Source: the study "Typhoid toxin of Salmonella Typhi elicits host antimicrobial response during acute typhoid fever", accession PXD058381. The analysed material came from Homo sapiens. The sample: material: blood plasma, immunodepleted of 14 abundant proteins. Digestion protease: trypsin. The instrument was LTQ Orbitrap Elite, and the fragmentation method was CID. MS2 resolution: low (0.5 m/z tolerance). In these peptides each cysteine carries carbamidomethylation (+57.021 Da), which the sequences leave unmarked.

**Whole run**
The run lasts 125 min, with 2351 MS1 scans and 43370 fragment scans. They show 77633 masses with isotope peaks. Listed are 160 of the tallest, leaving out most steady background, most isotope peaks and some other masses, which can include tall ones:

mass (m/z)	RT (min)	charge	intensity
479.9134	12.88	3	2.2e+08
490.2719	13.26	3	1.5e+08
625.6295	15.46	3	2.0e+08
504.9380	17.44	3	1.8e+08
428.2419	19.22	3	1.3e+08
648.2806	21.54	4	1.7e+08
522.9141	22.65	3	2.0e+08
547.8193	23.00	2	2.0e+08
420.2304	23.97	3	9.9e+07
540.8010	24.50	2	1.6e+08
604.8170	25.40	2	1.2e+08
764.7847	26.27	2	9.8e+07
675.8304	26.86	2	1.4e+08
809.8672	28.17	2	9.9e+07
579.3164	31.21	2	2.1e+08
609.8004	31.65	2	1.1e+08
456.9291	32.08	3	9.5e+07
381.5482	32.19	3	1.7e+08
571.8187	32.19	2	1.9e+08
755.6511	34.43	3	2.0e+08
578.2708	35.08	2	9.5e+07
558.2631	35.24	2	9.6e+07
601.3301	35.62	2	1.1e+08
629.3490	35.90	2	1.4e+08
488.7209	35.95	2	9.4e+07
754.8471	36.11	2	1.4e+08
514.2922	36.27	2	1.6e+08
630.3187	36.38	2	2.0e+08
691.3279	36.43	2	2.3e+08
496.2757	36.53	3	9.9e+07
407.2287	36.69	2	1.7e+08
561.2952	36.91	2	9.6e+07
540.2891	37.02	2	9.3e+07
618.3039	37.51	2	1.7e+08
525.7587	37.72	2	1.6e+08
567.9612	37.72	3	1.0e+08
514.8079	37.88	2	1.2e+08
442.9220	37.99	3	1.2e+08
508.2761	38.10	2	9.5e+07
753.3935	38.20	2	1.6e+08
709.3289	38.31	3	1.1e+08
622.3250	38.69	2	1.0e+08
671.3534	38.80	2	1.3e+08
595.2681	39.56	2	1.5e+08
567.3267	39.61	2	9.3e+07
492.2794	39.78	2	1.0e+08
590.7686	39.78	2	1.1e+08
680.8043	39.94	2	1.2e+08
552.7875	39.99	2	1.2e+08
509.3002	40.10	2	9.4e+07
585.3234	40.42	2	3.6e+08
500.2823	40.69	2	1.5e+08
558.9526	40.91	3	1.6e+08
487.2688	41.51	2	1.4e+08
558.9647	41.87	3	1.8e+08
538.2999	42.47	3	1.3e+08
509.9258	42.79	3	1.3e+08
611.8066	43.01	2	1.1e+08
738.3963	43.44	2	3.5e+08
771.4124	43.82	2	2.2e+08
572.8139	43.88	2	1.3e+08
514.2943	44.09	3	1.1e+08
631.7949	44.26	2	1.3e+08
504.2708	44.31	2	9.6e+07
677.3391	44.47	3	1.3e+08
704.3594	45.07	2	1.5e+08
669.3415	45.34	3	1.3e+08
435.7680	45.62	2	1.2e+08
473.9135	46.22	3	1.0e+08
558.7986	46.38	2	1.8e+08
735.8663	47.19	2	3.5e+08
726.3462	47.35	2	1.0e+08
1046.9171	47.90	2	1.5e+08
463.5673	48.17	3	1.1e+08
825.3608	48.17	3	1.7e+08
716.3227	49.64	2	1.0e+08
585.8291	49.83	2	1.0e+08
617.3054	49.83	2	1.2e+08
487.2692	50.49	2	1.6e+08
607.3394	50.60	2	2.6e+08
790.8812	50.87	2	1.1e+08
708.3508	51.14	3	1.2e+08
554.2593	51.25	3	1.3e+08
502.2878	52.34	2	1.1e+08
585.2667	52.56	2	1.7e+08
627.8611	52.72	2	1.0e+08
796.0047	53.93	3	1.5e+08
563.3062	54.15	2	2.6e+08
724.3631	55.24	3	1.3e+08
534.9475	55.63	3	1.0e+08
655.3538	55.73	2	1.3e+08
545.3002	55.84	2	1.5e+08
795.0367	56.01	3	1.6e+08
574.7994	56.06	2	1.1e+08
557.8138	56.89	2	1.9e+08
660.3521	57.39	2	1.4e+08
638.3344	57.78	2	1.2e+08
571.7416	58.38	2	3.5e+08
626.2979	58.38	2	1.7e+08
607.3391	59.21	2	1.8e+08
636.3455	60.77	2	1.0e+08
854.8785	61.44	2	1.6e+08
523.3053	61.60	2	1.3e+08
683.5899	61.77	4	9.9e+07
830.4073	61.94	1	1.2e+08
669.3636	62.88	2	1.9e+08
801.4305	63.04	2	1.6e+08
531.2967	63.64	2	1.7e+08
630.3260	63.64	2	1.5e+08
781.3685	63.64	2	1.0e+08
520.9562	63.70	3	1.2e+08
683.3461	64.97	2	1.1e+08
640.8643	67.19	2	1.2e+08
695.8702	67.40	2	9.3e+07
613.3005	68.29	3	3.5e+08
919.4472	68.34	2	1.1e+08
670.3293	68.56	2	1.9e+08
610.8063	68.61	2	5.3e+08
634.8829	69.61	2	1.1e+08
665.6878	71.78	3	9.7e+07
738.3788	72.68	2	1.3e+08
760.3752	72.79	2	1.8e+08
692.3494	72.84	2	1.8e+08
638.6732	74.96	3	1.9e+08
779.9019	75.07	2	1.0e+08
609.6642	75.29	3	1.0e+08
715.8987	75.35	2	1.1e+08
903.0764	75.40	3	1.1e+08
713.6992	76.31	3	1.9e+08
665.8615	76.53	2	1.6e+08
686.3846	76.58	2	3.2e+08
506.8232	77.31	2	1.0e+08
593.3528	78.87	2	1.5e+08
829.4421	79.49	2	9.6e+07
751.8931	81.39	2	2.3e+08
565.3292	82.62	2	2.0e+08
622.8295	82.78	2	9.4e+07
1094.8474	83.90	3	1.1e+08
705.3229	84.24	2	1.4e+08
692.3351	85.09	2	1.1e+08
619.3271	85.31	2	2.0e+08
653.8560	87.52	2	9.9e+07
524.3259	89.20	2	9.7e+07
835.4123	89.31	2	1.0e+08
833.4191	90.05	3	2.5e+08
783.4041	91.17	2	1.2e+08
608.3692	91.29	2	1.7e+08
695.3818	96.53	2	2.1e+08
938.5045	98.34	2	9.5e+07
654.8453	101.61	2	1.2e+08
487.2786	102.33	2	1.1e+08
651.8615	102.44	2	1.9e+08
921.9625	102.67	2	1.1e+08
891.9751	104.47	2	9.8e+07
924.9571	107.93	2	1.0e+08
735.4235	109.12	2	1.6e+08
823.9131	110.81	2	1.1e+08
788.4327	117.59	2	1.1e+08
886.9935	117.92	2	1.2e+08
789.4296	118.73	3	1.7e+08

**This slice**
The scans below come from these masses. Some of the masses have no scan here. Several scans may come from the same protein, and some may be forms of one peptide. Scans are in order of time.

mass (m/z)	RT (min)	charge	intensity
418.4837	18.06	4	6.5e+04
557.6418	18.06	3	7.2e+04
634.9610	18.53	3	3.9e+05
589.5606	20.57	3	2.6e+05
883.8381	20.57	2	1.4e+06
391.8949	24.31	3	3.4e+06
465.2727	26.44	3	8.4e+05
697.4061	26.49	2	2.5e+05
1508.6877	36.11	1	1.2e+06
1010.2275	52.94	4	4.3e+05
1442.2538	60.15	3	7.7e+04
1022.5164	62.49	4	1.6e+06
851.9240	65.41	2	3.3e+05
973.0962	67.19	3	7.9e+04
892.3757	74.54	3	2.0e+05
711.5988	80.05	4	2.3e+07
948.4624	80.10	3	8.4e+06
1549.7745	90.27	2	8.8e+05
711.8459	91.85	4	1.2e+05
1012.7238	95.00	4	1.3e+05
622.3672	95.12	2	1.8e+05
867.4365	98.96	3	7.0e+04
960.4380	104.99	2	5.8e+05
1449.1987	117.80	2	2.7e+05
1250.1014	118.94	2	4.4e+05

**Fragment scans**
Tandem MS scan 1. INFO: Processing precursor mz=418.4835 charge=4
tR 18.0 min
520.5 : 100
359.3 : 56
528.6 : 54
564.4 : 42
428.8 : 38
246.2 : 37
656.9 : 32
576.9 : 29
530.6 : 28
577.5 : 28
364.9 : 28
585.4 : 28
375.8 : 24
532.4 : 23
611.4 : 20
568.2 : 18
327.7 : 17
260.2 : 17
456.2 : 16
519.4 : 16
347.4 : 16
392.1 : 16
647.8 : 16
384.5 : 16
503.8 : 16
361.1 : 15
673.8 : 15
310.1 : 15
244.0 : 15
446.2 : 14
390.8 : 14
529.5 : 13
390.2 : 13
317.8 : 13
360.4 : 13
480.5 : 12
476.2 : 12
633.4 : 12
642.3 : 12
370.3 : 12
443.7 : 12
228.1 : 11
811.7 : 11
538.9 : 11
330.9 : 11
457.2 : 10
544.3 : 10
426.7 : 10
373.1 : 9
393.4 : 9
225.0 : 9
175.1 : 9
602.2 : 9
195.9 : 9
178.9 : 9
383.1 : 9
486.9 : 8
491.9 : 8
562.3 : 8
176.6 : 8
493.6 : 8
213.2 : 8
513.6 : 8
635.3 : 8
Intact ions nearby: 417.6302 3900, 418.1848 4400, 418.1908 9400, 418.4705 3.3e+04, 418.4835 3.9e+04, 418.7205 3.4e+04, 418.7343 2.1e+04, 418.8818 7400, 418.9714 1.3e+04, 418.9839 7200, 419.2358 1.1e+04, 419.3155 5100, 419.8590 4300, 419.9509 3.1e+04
Rank 1: IVRQRQEELCLAR - 0.99
Source protein: Retinol-binding protein 4 (RBP4, P02753)
Assigned peaks:
175.1: y1 +R
246.2: y2 +A
359.3: y3 +L
519.4: y4 +C
213.2: b2 +IV
520.5: b8++
576.9: b9++ +L
656.9: b10++ +C
635.3: b5-H2O
360.4: y3 M+1

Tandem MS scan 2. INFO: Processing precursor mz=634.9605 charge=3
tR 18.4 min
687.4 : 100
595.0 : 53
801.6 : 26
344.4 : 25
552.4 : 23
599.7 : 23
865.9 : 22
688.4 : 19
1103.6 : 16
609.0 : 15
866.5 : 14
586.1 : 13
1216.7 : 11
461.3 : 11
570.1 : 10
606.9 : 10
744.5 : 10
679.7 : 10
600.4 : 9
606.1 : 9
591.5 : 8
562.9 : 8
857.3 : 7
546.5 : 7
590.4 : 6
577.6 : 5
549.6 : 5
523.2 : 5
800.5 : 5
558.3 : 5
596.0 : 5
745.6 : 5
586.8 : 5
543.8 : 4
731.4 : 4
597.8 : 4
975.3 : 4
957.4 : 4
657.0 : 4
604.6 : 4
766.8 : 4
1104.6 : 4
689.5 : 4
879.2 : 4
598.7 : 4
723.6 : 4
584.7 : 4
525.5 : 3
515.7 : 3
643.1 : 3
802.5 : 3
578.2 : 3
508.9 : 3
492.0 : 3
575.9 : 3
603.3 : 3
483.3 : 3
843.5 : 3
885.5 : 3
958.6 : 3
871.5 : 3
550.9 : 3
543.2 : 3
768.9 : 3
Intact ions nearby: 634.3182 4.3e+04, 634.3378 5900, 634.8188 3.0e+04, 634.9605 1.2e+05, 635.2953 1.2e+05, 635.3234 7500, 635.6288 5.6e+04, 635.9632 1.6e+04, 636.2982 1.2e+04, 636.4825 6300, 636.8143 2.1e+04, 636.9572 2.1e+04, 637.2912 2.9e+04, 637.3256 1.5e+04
Rank 1: ATEDEGS[Formyl]EQKIPEATNR - 0.65; else ATEDEGSEQK[Formyl]IPEATNR - 0.20
The fragments leave the site open.
Source protein: Antithrombin-III (SERPINC1, P01008)
Assigned peaks, taking the likeliest candidate:
461.3: y4
590.4: y5 +E
687.4: y6 +P
344.4: y6++
800.5: y7 +I
679.7: y12++
801.6: y14++ +DE
865.9: y15++ +E
603.3: b6
1103.6: b10
552.4: b10++
1216.7: b11 +I
609.0: b11++
688.4: y6 M+1
1104.6: b10 M+1

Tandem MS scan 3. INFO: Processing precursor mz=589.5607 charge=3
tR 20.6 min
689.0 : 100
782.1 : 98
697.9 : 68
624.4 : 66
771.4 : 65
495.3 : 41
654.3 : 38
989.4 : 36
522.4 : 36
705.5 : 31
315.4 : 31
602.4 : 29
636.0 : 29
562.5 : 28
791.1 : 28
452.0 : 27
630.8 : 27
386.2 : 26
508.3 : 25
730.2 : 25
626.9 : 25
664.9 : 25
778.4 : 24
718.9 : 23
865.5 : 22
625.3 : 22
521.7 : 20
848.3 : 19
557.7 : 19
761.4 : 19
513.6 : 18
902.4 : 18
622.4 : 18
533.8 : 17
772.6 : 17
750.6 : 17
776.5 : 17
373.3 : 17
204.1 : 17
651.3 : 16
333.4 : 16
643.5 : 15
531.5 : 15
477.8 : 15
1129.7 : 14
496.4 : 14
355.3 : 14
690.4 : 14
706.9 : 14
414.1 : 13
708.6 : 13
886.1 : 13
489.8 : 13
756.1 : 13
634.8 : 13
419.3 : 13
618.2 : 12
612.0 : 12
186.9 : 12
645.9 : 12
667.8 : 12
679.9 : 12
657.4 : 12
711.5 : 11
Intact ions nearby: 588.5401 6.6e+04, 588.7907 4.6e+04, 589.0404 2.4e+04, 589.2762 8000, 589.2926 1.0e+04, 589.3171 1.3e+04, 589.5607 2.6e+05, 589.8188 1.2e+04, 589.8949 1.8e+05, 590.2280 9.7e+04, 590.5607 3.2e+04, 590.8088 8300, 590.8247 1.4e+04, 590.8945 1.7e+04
Rank 1: ADGESCSASMM[Oxidation]YQEGK - 0.98
Source protein: Antithrombin-III (SERPINC1, P01008)
Assigned peaks:
204.1: y2 +GK
333.4: y3 +E
624.4: y5 +YQ
771.4: y6 +M[Oxidation]
902.4: y7 +M
452.0: y7++
989.4: y8 +S
495.3: y8++
697.9: y12++
791.1: y14++ +GE
848.3: y15++ +D
373.3: b4
778.4: b8
865.5: b9 +S
782.1: b14++ or y14-H2O++
625.3: y5 M+1

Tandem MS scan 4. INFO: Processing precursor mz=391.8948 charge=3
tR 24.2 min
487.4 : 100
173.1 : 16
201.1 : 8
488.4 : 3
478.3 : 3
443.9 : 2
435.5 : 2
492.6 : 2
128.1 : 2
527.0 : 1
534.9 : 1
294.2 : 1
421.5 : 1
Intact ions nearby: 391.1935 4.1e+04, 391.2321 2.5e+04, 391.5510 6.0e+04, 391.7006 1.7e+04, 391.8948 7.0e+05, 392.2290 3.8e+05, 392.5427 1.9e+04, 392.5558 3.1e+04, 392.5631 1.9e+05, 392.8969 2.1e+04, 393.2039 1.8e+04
Rank 1: SLLMEIQALR - 0.35
Source protein: CDK5 regulatory subunit-associated protein 2 (CDK5RAP2, Q96SN8), if the peptide is right
Assigned peaks:
201.1: b2 +SL
478.3: y8-H2O++
173.1: a2
487.4: y4 or y8++

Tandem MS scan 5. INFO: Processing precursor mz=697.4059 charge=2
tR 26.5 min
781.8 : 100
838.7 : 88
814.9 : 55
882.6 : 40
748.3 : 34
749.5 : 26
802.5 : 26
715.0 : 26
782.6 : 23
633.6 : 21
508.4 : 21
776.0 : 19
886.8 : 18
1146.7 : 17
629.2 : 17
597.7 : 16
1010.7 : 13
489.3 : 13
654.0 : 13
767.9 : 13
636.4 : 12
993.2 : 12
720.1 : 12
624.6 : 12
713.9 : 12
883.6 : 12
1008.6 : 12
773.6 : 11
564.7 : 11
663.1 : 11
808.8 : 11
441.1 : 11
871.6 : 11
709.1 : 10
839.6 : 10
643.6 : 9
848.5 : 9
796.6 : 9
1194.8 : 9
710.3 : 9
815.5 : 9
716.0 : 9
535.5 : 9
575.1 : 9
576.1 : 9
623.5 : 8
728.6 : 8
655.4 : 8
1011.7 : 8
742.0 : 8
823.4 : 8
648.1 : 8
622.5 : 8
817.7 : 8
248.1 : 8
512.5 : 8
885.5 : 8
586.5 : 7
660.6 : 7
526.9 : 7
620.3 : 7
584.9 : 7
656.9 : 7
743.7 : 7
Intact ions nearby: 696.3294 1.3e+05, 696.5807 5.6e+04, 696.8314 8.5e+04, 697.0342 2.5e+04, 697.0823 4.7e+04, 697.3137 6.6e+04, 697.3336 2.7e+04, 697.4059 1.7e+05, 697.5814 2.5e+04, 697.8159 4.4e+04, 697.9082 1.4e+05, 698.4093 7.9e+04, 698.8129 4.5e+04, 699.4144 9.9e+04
Rank 1: KAALKTASDFITK - 0.99
Source protein: Gelsolin (GSN, P06396)
Assigned peaks:
508.4: y4
623.5: y5 +D
882.6: y8 +TAS
1010.7: y9 +K
1194.8: y11 +AL
633.6: y12++ +A
512.5: b5
1146.7: b11
743.7: a8
624.6: b12++ or y12-H2O++
883.6: y8 M+1
1011.7: y9 M+1

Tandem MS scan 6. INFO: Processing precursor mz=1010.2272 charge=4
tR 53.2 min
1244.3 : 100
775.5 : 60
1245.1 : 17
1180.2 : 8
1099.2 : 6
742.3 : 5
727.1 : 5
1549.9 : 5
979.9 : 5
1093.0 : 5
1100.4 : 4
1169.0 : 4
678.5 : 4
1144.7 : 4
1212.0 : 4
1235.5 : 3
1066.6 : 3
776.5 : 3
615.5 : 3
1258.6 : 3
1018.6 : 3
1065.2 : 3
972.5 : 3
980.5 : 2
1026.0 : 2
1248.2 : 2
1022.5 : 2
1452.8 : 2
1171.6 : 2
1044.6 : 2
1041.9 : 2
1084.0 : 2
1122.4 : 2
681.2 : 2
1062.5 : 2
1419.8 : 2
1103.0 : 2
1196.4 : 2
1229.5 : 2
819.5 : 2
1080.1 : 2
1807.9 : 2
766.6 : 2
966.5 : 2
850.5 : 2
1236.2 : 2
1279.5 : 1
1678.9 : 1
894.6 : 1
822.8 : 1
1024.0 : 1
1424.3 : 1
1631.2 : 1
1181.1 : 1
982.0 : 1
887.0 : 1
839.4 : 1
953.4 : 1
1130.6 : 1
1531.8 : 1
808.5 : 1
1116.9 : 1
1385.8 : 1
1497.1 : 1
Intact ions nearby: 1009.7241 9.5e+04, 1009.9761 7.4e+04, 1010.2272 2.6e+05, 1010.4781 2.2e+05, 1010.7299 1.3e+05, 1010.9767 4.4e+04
Rank 1: SGSFLYQVSTHKQSESSHGWTGPSTGVRQGSHHEQAR - 0.60
Source protein: Filaggrin (FLG, P20930), a common contaminant, if the peptide is right
Assigned peaks:
1549.9: y14
775.5: y14++
1093.0: y20++
1180.2: y22++ +SS
1244.3: y23++ +E
1084.0: y20-H2O++

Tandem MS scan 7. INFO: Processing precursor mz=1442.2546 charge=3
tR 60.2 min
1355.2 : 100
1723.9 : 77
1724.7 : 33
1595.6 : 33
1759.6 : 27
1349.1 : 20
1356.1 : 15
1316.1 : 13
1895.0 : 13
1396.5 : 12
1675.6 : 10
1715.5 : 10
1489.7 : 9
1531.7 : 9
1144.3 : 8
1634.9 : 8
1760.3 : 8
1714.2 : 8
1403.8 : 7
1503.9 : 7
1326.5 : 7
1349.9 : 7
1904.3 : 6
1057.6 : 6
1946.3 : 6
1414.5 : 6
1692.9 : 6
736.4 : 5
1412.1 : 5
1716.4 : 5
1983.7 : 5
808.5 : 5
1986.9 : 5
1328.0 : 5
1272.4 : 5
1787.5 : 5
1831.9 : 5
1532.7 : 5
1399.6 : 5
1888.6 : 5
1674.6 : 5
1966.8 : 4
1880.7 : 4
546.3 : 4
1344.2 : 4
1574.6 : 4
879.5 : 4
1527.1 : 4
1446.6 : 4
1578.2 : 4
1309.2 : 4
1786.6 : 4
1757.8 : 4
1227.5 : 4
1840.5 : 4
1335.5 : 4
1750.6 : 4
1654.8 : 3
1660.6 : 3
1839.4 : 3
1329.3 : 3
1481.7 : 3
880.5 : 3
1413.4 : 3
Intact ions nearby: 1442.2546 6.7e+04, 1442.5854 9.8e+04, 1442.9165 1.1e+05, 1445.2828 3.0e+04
Rank 1: FDPCQCAPCPNN[Deamidated]GRPTLSGTECLCVCQSGTYGENCEK - 0.65
Source protein: Complement component C6 (C6, P13671), if the peptide is right
Assigned peaks:
736.4: y6
1144.3: y10
1272.4: y11 +Q
1531.7: y13 +VC
1403.8: y24++
1489.7: y26++ +N[Deamidated]G
1595.6: y28++ +PN
1723.9: y30++ +PC
1759.6: y31++ +A
1839.4: y32++ +C
1355.2: y35+++ +PCQ
879.5: b7
1675.6: b14
1986.9: b17 +PTL
1527.1: b26++
1634.9: b28++ +QS
1414.5: y12-H2O
1674.6: y14-NH3
1349.1: y35-H2O+++
1532.7: y13 M+1

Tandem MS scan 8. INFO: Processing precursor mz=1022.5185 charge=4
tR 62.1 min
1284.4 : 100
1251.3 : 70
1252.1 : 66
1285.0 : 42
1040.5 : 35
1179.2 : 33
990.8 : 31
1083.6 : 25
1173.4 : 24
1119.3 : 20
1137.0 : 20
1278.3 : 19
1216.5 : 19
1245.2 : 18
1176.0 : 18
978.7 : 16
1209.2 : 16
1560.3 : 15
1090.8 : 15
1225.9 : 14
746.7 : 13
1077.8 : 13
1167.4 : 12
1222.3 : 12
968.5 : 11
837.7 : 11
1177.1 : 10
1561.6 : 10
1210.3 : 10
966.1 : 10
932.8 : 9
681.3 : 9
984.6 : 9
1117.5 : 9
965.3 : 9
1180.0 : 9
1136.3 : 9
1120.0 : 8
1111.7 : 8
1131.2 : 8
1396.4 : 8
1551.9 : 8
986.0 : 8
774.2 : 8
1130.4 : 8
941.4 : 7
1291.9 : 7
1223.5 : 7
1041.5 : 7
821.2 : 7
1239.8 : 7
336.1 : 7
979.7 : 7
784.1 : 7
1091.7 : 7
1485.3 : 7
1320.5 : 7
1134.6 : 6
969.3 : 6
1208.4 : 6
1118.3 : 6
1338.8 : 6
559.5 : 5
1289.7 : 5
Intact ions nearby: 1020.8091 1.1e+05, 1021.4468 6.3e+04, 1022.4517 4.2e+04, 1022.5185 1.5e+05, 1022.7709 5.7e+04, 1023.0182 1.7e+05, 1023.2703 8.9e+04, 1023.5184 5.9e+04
Rank 1: VHVSEEGTEPEAMLQVLGPKPALPAGTEDTAKEDAANRK picked at isotope +1 - 0.25; else VHVSEEGTEPEAMLQVLGPKPALPAGTEDTAKEDAAN[Deamidated]RK - 0.25
Deamidation and a 13C precursor both add about 1 Da.
Source protein: Gelsolin (GSN, P06396), if the peptide is right
Assigned peaks, taking the likeliest candidate:
559.5: y5
1090.8: y21++
1119.3: y22++ +G
1176.0: y23++ +L
784.1: y23+++
941.4: y27+++
1560.3: y30++ +PEA
1040.5: y30+++
1136.3: y33+++ +GTE
1179.2: y34+++ +E
1222.3: y35+++ +E
1251.3: y36+++ +S
1284.4: y37+++ +V
336.1: b3 +VHV
681.3: b6 +SEE
968.5: b9 +GTE
1396.4: b13
984.6: y9-H2O
837.7: b24+++ or y16++
969.3: b9 M+1

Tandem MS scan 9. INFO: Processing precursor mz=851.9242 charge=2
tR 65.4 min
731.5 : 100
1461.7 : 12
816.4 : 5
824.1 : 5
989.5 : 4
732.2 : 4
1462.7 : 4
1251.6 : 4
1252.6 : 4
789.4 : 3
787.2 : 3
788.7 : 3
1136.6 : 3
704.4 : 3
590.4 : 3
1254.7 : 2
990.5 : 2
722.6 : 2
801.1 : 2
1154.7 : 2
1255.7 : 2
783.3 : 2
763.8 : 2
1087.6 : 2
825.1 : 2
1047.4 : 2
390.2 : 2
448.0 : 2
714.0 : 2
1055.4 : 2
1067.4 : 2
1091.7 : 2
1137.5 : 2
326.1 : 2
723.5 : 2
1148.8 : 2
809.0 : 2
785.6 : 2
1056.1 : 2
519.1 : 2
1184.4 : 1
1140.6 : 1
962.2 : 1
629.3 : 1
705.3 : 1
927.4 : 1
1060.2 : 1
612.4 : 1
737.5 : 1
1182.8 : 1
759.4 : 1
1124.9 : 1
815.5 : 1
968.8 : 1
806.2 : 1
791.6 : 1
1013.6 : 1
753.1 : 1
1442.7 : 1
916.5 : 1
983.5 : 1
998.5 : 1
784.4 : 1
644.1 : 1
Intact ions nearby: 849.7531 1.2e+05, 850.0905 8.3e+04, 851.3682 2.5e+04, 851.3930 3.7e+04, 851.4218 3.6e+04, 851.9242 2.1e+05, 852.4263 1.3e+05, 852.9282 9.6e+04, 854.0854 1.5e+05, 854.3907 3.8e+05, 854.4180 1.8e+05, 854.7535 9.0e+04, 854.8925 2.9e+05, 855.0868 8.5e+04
Rank 1: LQPLDFK[Formyl]ENAEQSR - 0.85
Source protein: Antithrombin-III (SERPINC1, P01008)
Assigned peaks:
590.4: y5
704.4: y6 +N
989.5: y8 +K[Formyl]E
1136.6: y9 +F
1251.6: y10 +D
1461.7: y12 +PL
731.5: y12++
816.4: y7-NH3
722.6: y12-H2O++
705.3: y6 M+1
990.5: y8 M+1
1137.5: y9 M+1
1252.6: y10 M+1
1462.7: y12 M+1

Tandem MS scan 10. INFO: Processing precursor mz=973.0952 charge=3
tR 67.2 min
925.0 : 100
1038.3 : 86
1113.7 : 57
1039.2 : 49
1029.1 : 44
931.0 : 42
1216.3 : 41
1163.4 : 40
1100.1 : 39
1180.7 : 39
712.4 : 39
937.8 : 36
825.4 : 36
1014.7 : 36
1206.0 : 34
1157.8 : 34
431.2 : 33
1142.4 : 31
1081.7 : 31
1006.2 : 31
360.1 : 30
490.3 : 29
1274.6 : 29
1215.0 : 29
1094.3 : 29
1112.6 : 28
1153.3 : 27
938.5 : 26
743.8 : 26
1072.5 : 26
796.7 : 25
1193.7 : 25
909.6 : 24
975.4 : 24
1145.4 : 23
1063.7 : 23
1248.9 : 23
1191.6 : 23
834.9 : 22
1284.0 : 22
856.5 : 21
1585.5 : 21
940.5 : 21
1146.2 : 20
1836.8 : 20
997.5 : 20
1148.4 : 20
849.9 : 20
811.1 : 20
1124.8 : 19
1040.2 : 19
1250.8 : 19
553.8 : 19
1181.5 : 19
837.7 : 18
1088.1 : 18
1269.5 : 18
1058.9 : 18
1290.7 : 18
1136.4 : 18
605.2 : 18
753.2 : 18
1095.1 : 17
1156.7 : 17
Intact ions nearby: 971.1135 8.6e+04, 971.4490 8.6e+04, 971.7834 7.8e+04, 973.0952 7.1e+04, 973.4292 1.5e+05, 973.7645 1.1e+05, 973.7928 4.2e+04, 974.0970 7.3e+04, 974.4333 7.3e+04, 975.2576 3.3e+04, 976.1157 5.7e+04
Rank 1: [Formyl]-VPFDAATLHTSTAMAAQHGM[Oxidation]DDDGTGQK - 0.25; else [Formyl]-VPFDAATLHTSTAM[Oxidation]AAQHGMDDDGTGQK - 0.10
The fragments leave the site open.
Source protein: Gelsolin (GSN, P06396), if the peptide is right
Assigned peaks, taking the likeliest candidate:
490.3: y5
605.2: y6 +D
1836.8: y18
1038.3: y20++ +HT
1145.4: y22++ +TL
1180.7: y23++ +A
1216.3: y24++ +A
811.1: y24+++
1081.7: b10
1269.5: b12 +ST
712.4: b7-H2O
931.0: y27+++ or b18-H2O++

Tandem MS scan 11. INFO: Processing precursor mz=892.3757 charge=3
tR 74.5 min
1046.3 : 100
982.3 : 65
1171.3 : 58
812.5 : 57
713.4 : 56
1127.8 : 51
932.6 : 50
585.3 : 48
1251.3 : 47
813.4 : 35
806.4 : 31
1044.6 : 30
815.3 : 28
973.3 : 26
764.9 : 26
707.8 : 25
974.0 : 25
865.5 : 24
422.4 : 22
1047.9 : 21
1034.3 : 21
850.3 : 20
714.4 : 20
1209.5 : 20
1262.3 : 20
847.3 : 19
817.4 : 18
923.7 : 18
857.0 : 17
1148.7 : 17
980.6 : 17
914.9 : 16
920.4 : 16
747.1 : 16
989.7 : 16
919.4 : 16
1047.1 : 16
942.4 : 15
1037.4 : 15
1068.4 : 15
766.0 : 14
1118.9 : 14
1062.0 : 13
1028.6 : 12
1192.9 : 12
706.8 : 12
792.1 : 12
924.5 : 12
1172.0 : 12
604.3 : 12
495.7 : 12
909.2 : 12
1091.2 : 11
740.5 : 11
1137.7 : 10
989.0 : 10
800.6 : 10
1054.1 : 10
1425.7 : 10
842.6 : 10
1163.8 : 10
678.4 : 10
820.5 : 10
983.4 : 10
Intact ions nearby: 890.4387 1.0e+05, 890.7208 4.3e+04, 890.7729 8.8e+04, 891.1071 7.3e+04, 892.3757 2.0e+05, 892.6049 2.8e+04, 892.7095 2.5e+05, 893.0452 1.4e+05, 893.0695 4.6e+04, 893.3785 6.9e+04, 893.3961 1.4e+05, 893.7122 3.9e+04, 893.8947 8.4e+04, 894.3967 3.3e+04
Rank 1: GND[Dehydrated]DHWIVDTDYDTYAVQYSCR - 0.30; else GNDD[Dehydrated]HWIVDTDYDTYAVQYSCR - 0.30; else GNDDHWIVD[Dehydrated]TDYDTYAVQYSCR - 0.15
The fragments leave the site open.
Source protein: Retinol-binding protein 4 (RBP4, P02753), if the peptide is right
Assigned peaks, taking the likeliest candidate:
422.4: y3 +SCR
585.3: y4 +Y
713.4: y5 +Q
812.5: y6 +V
1425.7: y11
820.5: b7
919.4: b8 +V
1034.3: b9 +D
707.8: b12++ +TDY
815.3: b14++ +DT
932.6: b16++ +YA
982.3: b17++ +V
1127.8: b19++ +QY
1171.3: b20++ +S
1251.3: b21++ +C
865.5: y7-H2O
806.4: b14-H2O++
764.9: b13++ or y18+++
1046.3: y8 or b18++
714.4: y5 M+1
813.4: y6 M+1

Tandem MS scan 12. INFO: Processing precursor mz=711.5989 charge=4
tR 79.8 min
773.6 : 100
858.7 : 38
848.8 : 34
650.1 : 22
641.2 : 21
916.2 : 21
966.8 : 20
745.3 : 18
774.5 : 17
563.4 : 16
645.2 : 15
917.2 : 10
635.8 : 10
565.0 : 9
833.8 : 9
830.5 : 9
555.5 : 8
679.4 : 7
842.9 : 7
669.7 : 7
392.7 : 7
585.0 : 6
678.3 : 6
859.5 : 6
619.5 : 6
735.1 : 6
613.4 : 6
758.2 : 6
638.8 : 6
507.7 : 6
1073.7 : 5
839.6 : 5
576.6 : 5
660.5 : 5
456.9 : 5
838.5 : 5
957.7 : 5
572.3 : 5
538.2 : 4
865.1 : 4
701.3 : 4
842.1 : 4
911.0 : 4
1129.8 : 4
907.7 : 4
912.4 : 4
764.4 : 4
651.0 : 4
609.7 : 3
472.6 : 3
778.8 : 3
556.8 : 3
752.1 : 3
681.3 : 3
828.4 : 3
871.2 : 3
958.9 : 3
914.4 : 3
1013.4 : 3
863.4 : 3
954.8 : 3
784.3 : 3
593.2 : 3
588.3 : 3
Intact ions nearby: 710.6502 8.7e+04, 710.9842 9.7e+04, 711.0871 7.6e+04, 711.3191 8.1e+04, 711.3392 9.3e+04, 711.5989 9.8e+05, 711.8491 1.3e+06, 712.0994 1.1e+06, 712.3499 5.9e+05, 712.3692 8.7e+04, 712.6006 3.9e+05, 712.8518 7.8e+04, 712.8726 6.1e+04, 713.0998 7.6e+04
Rank 1: NWRDPDQTDGLGLSYLSSHIANVER - 0.99
Source protein: Gelsolin (GSN, P06396)
Assigned peaks:
588.3: y5
701.3: y6 +I
838.5: y7 +H
563.4: y10++ +LSS
745.3: y13++ +LSY
773.6: y14++ +G
858.7: y16++ +GL
916.2: y17++ +D
966.8: y18++ +T
848.8: y23+++
572.3: b4
784.3: b6 +PD
912.4: b7 +Q
1013.4: b8 +T
565.0: b9++ +D
650.1: b11++ +GL
678.3: b12++ +G

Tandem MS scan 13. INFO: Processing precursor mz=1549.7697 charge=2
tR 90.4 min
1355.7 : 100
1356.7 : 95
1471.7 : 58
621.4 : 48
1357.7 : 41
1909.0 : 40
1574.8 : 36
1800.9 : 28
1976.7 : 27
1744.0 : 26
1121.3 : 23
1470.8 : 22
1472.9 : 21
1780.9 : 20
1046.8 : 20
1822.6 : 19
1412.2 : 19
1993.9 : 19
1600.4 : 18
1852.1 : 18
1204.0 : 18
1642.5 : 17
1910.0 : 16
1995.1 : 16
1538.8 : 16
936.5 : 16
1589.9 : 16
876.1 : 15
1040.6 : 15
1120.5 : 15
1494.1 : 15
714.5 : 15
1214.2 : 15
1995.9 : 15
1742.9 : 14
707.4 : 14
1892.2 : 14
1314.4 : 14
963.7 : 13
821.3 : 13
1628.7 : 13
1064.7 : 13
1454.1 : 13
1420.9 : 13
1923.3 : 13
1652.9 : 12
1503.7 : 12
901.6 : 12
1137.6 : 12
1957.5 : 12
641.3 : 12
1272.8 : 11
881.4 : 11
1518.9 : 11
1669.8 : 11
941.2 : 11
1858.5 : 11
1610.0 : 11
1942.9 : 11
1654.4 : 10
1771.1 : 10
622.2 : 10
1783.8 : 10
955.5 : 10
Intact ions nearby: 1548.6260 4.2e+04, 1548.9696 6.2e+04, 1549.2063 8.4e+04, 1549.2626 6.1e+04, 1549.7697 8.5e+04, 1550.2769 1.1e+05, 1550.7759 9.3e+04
Rank 1: LQETSNWLLSQQQADGSFQDLSPVIHR picked at isotope +1 - 0.60; else LQETSN[Deamidated]WLLSQQQADGSFQDLSPVIHR - 0.10; else LQETSNWLLSQ[Deamidated]QQADGSFQDLSPVIHR - 0.05; else LQETSNWLLSQQ[Deamidated]QADGSFQDLSPVIHR - 0.05
Source protein: Complement C4-B (C4B, P0C0L5)
Assigned peaks, taking the likeliest candidate:
621.4: y5
821.3: y7 +LS
936.5: y8 +D
1064.7: y9 +Q
1355.7: y12 +GSF
1470.8: y13 +D
1669.8: y15 +QA
963.7: y17++ +QQ
1742.9: b15
1652.9: y15-NH3
1780.9: y16-NH3
1909.0: y17-NH3
955.5: b8-NH3
1538.8: b13-H2O
1272.8: a11
622.2: y5 M+1
1356.7: y12 M+1
1910.0: y17-NH3 M+1

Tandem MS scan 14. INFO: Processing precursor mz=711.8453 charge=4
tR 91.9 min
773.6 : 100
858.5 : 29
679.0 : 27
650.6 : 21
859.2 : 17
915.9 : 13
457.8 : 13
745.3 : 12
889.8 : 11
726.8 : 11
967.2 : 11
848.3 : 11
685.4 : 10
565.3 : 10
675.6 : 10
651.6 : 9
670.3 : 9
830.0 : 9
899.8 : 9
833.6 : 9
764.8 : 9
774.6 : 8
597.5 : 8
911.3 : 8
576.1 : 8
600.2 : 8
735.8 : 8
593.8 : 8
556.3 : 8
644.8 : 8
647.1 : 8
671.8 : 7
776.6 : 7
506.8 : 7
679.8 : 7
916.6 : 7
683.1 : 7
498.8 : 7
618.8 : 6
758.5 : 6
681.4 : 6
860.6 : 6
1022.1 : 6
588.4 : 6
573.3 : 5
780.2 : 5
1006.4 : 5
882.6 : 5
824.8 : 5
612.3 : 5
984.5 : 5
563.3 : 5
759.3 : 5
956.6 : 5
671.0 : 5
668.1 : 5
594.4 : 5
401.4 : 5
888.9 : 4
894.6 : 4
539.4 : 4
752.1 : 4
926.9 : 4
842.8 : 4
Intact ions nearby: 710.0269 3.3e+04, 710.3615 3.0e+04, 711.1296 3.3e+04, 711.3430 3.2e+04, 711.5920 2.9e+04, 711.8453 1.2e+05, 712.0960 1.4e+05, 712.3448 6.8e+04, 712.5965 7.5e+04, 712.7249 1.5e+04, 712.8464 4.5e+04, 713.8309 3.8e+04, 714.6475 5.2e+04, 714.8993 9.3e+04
Relative to scan 12, this peptide measures about 0.99 Da heavier. Recurring here: scan 12's b9++, y5, y13++, y14++, y16++ and y17++.
Rank 1: N[Deamidated]WRDPDQTDGLGLSYLSSHIANVER - 0.70; else NWR[Deamidated]DPDQTDGLGLSYLSSHIANVER - 0.10
The fragments leave the site open.
Source protein: Gelsolin (GSN, P06396)
Assigned peaks, taking the likeliest candidate:
588.4: y5
745.3: y13++
773.6: y14++ +G
830.0: y15++ +L
858.5: y16++ +G
915.9: y17++ +D
573.3: b4
670.3: b5 +P
565.3: b9++
650.6: b11++ +GL
679.0: b12++ +G
860.6: b15++ +LSY

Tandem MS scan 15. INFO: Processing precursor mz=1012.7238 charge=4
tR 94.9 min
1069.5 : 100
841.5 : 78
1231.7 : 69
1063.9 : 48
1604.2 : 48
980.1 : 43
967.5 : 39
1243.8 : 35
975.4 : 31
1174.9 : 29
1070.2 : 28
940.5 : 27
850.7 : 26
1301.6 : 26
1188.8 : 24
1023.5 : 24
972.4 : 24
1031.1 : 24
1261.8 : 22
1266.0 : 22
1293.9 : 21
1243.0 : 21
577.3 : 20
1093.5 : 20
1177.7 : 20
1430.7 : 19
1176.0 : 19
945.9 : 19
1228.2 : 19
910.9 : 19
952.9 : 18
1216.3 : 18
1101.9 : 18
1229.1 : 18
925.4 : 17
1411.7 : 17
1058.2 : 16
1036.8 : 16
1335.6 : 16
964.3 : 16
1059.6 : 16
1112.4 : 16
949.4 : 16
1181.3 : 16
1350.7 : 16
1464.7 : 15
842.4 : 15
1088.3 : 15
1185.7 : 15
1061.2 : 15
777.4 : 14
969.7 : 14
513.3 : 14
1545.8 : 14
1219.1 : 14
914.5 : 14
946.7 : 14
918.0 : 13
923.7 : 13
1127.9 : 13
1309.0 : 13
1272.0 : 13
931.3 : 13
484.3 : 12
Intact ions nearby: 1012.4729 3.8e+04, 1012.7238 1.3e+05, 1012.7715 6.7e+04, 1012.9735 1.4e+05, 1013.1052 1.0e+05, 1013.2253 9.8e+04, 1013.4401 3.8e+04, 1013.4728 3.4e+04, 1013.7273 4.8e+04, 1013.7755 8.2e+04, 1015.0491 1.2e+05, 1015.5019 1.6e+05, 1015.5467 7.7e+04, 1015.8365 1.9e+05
Rank 1: TDFYKDLTSLGHNENQQGSFSSQGGSSFSVPIFYSSK picked at isotope +1 - 0.70
Source protein: Complement component C6 (C6, P13671), if the peptide is right
Assigned peaks:
484.3: y4
841.5: y7 +PIF
940.5: y8 +V
1261.8: y11 +SFS
1093.5: y31+++
1185.7: b21++
1036.8: b29+++
1069.5: b30+++ +V
1188.8: b33+++ +PIF
967.5: b8-NH3
1059.6: b19-H2O++
842.4: y7 M+1

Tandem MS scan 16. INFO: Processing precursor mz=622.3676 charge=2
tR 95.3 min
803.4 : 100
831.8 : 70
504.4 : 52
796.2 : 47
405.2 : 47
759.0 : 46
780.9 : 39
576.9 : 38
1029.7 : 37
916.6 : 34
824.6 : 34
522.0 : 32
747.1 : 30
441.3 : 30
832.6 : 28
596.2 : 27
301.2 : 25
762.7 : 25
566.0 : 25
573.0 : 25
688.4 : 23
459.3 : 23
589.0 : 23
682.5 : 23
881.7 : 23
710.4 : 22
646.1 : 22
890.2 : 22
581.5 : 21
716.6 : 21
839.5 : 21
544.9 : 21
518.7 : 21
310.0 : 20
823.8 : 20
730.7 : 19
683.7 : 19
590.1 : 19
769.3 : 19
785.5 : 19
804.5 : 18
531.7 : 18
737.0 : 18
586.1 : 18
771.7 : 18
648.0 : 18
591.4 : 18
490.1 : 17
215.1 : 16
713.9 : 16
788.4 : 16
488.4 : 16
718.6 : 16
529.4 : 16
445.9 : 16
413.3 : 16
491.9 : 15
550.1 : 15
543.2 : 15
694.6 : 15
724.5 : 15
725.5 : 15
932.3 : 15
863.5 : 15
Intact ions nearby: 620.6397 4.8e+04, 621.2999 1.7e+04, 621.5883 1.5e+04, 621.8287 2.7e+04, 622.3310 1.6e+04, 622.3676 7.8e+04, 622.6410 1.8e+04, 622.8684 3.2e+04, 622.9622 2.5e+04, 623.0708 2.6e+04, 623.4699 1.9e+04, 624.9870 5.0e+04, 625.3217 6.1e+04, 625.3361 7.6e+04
Rank 1: ITLLS[Formyl]ALVETR - 0.85
Source protein: Alpha-1-antichymotrypsin (SERPINA3, P01011)
Assigned peaks:
405.2: y3 +ETR
504.4: y4 +V
688.4: y6 +AL
803.4: y7 +S[Formyl]
916.6: y8 +L
1029.7: y9 +L
566.0: y10++ +T
215.1: b2 +IT
441.3: b4 +LL
839.5: b8
413.3: a4
804.5: y7 M+1

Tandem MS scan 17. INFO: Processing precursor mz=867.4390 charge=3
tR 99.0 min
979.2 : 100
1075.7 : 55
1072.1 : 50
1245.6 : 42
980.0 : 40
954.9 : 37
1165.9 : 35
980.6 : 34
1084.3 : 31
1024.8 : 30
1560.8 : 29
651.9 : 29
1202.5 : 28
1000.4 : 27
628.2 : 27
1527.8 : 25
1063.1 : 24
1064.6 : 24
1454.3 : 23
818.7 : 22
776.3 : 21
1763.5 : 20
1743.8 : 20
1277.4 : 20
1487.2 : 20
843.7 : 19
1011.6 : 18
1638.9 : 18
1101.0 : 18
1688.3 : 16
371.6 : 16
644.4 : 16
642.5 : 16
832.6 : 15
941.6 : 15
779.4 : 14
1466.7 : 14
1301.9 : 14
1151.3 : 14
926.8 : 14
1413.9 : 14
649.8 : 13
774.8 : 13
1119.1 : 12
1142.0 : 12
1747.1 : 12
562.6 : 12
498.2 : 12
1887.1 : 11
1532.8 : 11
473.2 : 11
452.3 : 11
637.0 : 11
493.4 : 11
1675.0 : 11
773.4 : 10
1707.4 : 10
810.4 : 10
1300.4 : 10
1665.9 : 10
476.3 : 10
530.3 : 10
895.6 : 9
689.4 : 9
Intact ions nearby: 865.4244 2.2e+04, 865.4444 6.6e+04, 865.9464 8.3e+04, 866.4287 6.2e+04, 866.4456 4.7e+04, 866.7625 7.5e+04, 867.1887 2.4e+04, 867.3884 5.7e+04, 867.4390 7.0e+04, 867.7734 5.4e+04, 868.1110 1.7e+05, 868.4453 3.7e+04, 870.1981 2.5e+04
Rank 1: [Formyl]-KYNPIPSVQLMGNGFHFLAGEPR - 0.30
Source protein: Complement component C6 (C6, P13671), if the peptide is right
Assigned peaks:
773.4: y14++
979.2: y18++
1084.3: y20++ +PI
644.4: b5
1527.8: b14
1675.0: b15 +F
1072.1: b19++
1101.0: b20++ +G
810.4: b7-H2O
1063.1: b19-H2O++
642.5: y6 or y12-H2O++

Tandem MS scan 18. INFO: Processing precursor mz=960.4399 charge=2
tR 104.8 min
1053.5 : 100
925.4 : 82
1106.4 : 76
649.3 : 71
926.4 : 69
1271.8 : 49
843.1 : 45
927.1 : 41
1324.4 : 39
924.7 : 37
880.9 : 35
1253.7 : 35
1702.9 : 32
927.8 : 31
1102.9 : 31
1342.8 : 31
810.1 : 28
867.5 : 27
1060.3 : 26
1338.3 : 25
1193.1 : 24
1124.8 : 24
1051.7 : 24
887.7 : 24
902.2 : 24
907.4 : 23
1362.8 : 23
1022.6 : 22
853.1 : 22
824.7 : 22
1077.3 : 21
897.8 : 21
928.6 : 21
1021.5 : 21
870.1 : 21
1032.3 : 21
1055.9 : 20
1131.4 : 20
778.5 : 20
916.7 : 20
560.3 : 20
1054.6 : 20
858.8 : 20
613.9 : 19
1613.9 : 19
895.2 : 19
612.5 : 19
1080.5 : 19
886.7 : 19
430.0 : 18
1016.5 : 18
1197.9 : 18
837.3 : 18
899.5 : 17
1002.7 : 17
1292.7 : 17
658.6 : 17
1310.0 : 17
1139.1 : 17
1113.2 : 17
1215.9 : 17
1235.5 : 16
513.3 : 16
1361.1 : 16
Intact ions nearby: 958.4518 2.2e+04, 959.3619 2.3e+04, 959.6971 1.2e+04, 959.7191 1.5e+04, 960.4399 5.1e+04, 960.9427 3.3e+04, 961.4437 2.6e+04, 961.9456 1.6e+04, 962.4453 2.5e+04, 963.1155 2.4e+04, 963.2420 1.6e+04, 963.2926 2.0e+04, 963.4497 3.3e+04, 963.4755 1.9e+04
Rank 1: [Formyl]-LYGSEAFATDFQDSAAAK - 0.35
Source protein: Alpha-1-antichymotrypsin (SERPINA3, P01011), if the peptide is right
Assigned peaks:
837.3: y8
1053.5: y10 +TD
1124.8: y11 +A
1271.8: y12 +F
1342.8: y13 +A
649.3: b6
867.5: b8 +FA
1702.9: b16
560.3: b5-H2O
778.5: b7-H2O
1613.9: b15-H2O
1054.6: y10 M+1

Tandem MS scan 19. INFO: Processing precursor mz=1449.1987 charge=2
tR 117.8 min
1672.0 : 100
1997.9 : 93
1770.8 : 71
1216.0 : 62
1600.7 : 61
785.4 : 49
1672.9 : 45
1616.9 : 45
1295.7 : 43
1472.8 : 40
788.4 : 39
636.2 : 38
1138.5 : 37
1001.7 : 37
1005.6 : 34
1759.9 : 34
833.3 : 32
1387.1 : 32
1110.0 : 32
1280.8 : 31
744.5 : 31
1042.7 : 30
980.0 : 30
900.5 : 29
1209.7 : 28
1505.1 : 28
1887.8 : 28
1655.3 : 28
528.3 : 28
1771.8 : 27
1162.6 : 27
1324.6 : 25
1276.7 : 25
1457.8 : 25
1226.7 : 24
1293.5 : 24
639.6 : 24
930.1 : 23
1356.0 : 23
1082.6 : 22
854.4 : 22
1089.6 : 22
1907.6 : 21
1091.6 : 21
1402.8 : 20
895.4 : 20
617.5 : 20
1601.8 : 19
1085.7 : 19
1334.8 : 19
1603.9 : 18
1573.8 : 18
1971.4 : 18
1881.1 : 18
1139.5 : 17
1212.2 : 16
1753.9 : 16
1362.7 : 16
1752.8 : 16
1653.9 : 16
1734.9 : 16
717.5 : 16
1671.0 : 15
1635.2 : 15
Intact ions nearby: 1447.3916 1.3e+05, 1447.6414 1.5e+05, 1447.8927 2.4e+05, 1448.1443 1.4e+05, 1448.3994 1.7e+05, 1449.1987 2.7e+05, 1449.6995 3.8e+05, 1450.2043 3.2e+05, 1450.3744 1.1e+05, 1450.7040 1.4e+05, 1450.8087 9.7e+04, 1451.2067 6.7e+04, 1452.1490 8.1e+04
Rank 1: PEGLFLQDNIVAEFSVDETGQMSATAK - 0.90
Source protein: Retinol-binding protein 4 (RBP4, P02753)
Assigned peaks:
1138.5: y11
1324.6: y13 +SV
1600.7: y15 +EF
1770.8: y17 +VA
1997.9: y19 +NI
785.4: b7
900.5: b8 +D
1226.7: b11 +NIV
1573.8: b14 +AEF
1759.9: b16 +SV
1752.8: y17-H2O
1209.7: b11-NH3
1139.5: y11 M+1
1601.8: y15 M+1
1753.9: y17-H2O M+1
1771.8: y17 M+1

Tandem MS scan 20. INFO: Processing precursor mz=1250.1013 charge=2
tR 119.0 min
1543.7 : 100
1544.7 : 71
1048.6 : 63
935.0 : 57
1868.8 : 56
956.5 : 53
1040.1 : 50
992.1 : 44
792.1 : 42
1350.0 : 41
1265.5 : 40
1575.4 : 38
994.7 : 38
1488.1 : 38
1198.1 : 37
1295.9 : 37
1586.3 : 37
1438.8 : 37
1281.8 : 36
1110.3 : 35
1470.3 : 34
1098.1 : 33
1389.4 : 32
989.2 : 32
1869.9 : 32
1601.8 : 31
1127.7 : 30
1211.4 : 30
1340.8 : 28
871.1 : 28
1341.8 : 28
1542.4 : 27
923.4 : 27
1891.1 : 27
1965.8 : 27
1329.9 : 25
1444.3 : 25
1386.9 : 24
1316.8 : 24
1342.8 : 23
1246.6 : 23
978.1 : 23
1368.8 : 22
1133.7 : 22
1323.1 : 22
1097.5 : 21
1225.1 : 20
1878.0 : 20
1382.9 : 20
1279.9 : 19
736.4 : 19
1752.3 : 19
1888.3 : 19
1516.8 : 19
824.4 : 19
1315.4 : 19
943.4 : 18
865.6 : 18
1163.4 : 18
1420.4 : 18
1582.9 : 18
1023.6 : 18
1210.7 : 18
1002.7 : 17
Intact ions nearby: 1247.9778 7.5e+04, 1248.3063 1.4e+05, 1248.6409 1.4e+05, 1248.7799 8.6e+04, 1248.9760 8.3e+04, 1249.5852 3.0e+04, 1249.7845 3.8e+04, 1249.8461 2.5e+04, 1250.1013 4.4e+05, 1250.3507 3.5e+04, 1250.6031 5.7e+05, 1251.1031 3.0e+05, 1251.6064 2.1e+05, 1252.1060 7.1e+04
Rank 1: [Formyl]-SWVPHTFESELSDPVELLVAES - 0.35
Source protein: Alpha-1B-glycoprotein (A1BG, P04217), if the peptide is right
Assigned peaks:
956.5: y9
736.4: b6
1543.7: b13
1868.8: b16 +PVE
935.0: b16++
1097.5: b19++ +LLV
865.6: b7-H2O
1210.7: b10-H2O
1544.7: b13 M+1
1869.9: b16 M+1

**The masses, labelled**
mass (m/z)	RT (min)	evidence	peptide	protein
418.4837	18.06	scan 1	IVRQRQEELCLAR	RBP4
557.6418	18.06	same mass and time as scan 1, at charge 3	IVRQRQEELCLAR	RBP4
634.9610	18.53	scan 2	ATEDEGS[Formyl]EQKIPEATNR (site uncertain)	SERPINC1
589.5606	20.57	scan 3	ADGESCSASMM[Oxidation]YQEGK	SERPINC1
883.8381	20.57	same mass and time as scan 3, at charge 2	ADGESCSASMM[Oxidation]YQEGK	SERPINC1
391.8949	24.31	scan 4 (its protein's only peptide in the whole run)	SLLMEIQALR (only a guess)	CDK5RAP2, if the peptide is right (rests on one peptide)
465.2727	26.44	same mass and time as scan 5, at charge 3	KAALKTASDFITK	GSN
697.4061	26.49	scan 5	KAALKTASDFITK	GSN
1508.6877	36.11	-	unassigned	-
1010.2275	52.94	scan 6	SGSFLYQVSTHKQSESSHGWTGPSTGVRQGSHHEQAR (uncertain)	FLG, a contaminant, if the peptide is right
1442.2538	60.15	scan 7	FDPCQCAPCPNN[Deamidated]GRPTLSGTECLCVCQSGTYGENCEK (uncertain)	C6, if the peptide is right
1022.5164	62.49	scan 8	VHVSEEGTEPEAMLQVLGPKPALPAGTEDTAKEDAANRK picked at isotope +1 (only a guess)	GSN, if the peptide is right
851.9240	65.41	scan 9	LQPLDFK[Formyl]ENAEQSR	SERPINC1
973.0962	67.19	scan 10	[Formyl]-VPFDAATLHTSTAMAAQHGM[Oxidation]DDDGTGQK (only a guess)	GSN, if the peptide is right
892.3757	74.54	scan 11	GND[Dehydrated]DHWIVDTDYDTYAVQYSCR (only a guess)	RBP4, if the peptide is right
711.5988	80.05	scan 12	NWRDPDQTDGLGLSYLSSHIANVER	GSN
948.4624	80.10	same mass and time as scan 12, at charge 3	NWRDPDQTDGLGLSYLSSHIANVER	GSN
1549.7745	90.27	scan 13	LQETSNWLLSQQQADGSFQDLSPVIHR picked at isotope +1 (modification uncertain)	C4B
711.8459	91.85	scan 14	N[Deamidated]WRDPDQTDGLGLSYLSSHIANVER (site uncertain)	GSN
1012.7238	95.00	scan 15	TDFYKDLTSLGHNENQQGSFSSQGGSSFSVPIFYSSK picked at isotope +1 (uncertain)	C6, if the peptide is right
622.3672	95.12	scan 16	ITLLS[Formyl]ALVETR	SERPINA3
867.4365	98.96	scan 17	[Formyl]-KYNPIPSVQLMGNGFHFLAGEPR (only a guess)	C6, if the peptide is right
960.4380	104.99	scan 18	[Formyl]-LYGSEAFATDFQDSAAAK (only a guess)	SERPINA3, if the peptide is right
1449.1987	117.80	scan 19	PEGLFLQDNIVAEFSVDETGQMSATAK	RBP4
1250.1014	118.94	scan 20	[Formyl]-SWVPHTFESELSDPVELLVAES (only a guess)	A1BG, if the peptide is right

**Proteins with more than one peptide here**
- Scans 1 and 19: 2 peptides of Retinol-binding protein 4 (RBP4, P02753). These scans cover residues 50-76 and 169-181 of its 201 residues. Scan 11 may belong here too.
- Scans 2, 3 and 9: 3 peptides of Antithrombin-III (SERPINC1, P01008). These scans cover residues 62-78, 202-215 and 274-289 of its 464 residues.
- Scans 5, 12 and 14: 2 peptides of Gelsolin (GSN, P06396). These scans cover residues 356-368 and 395-419 of its 782 residues. Scans 8 and 10 may belong here too.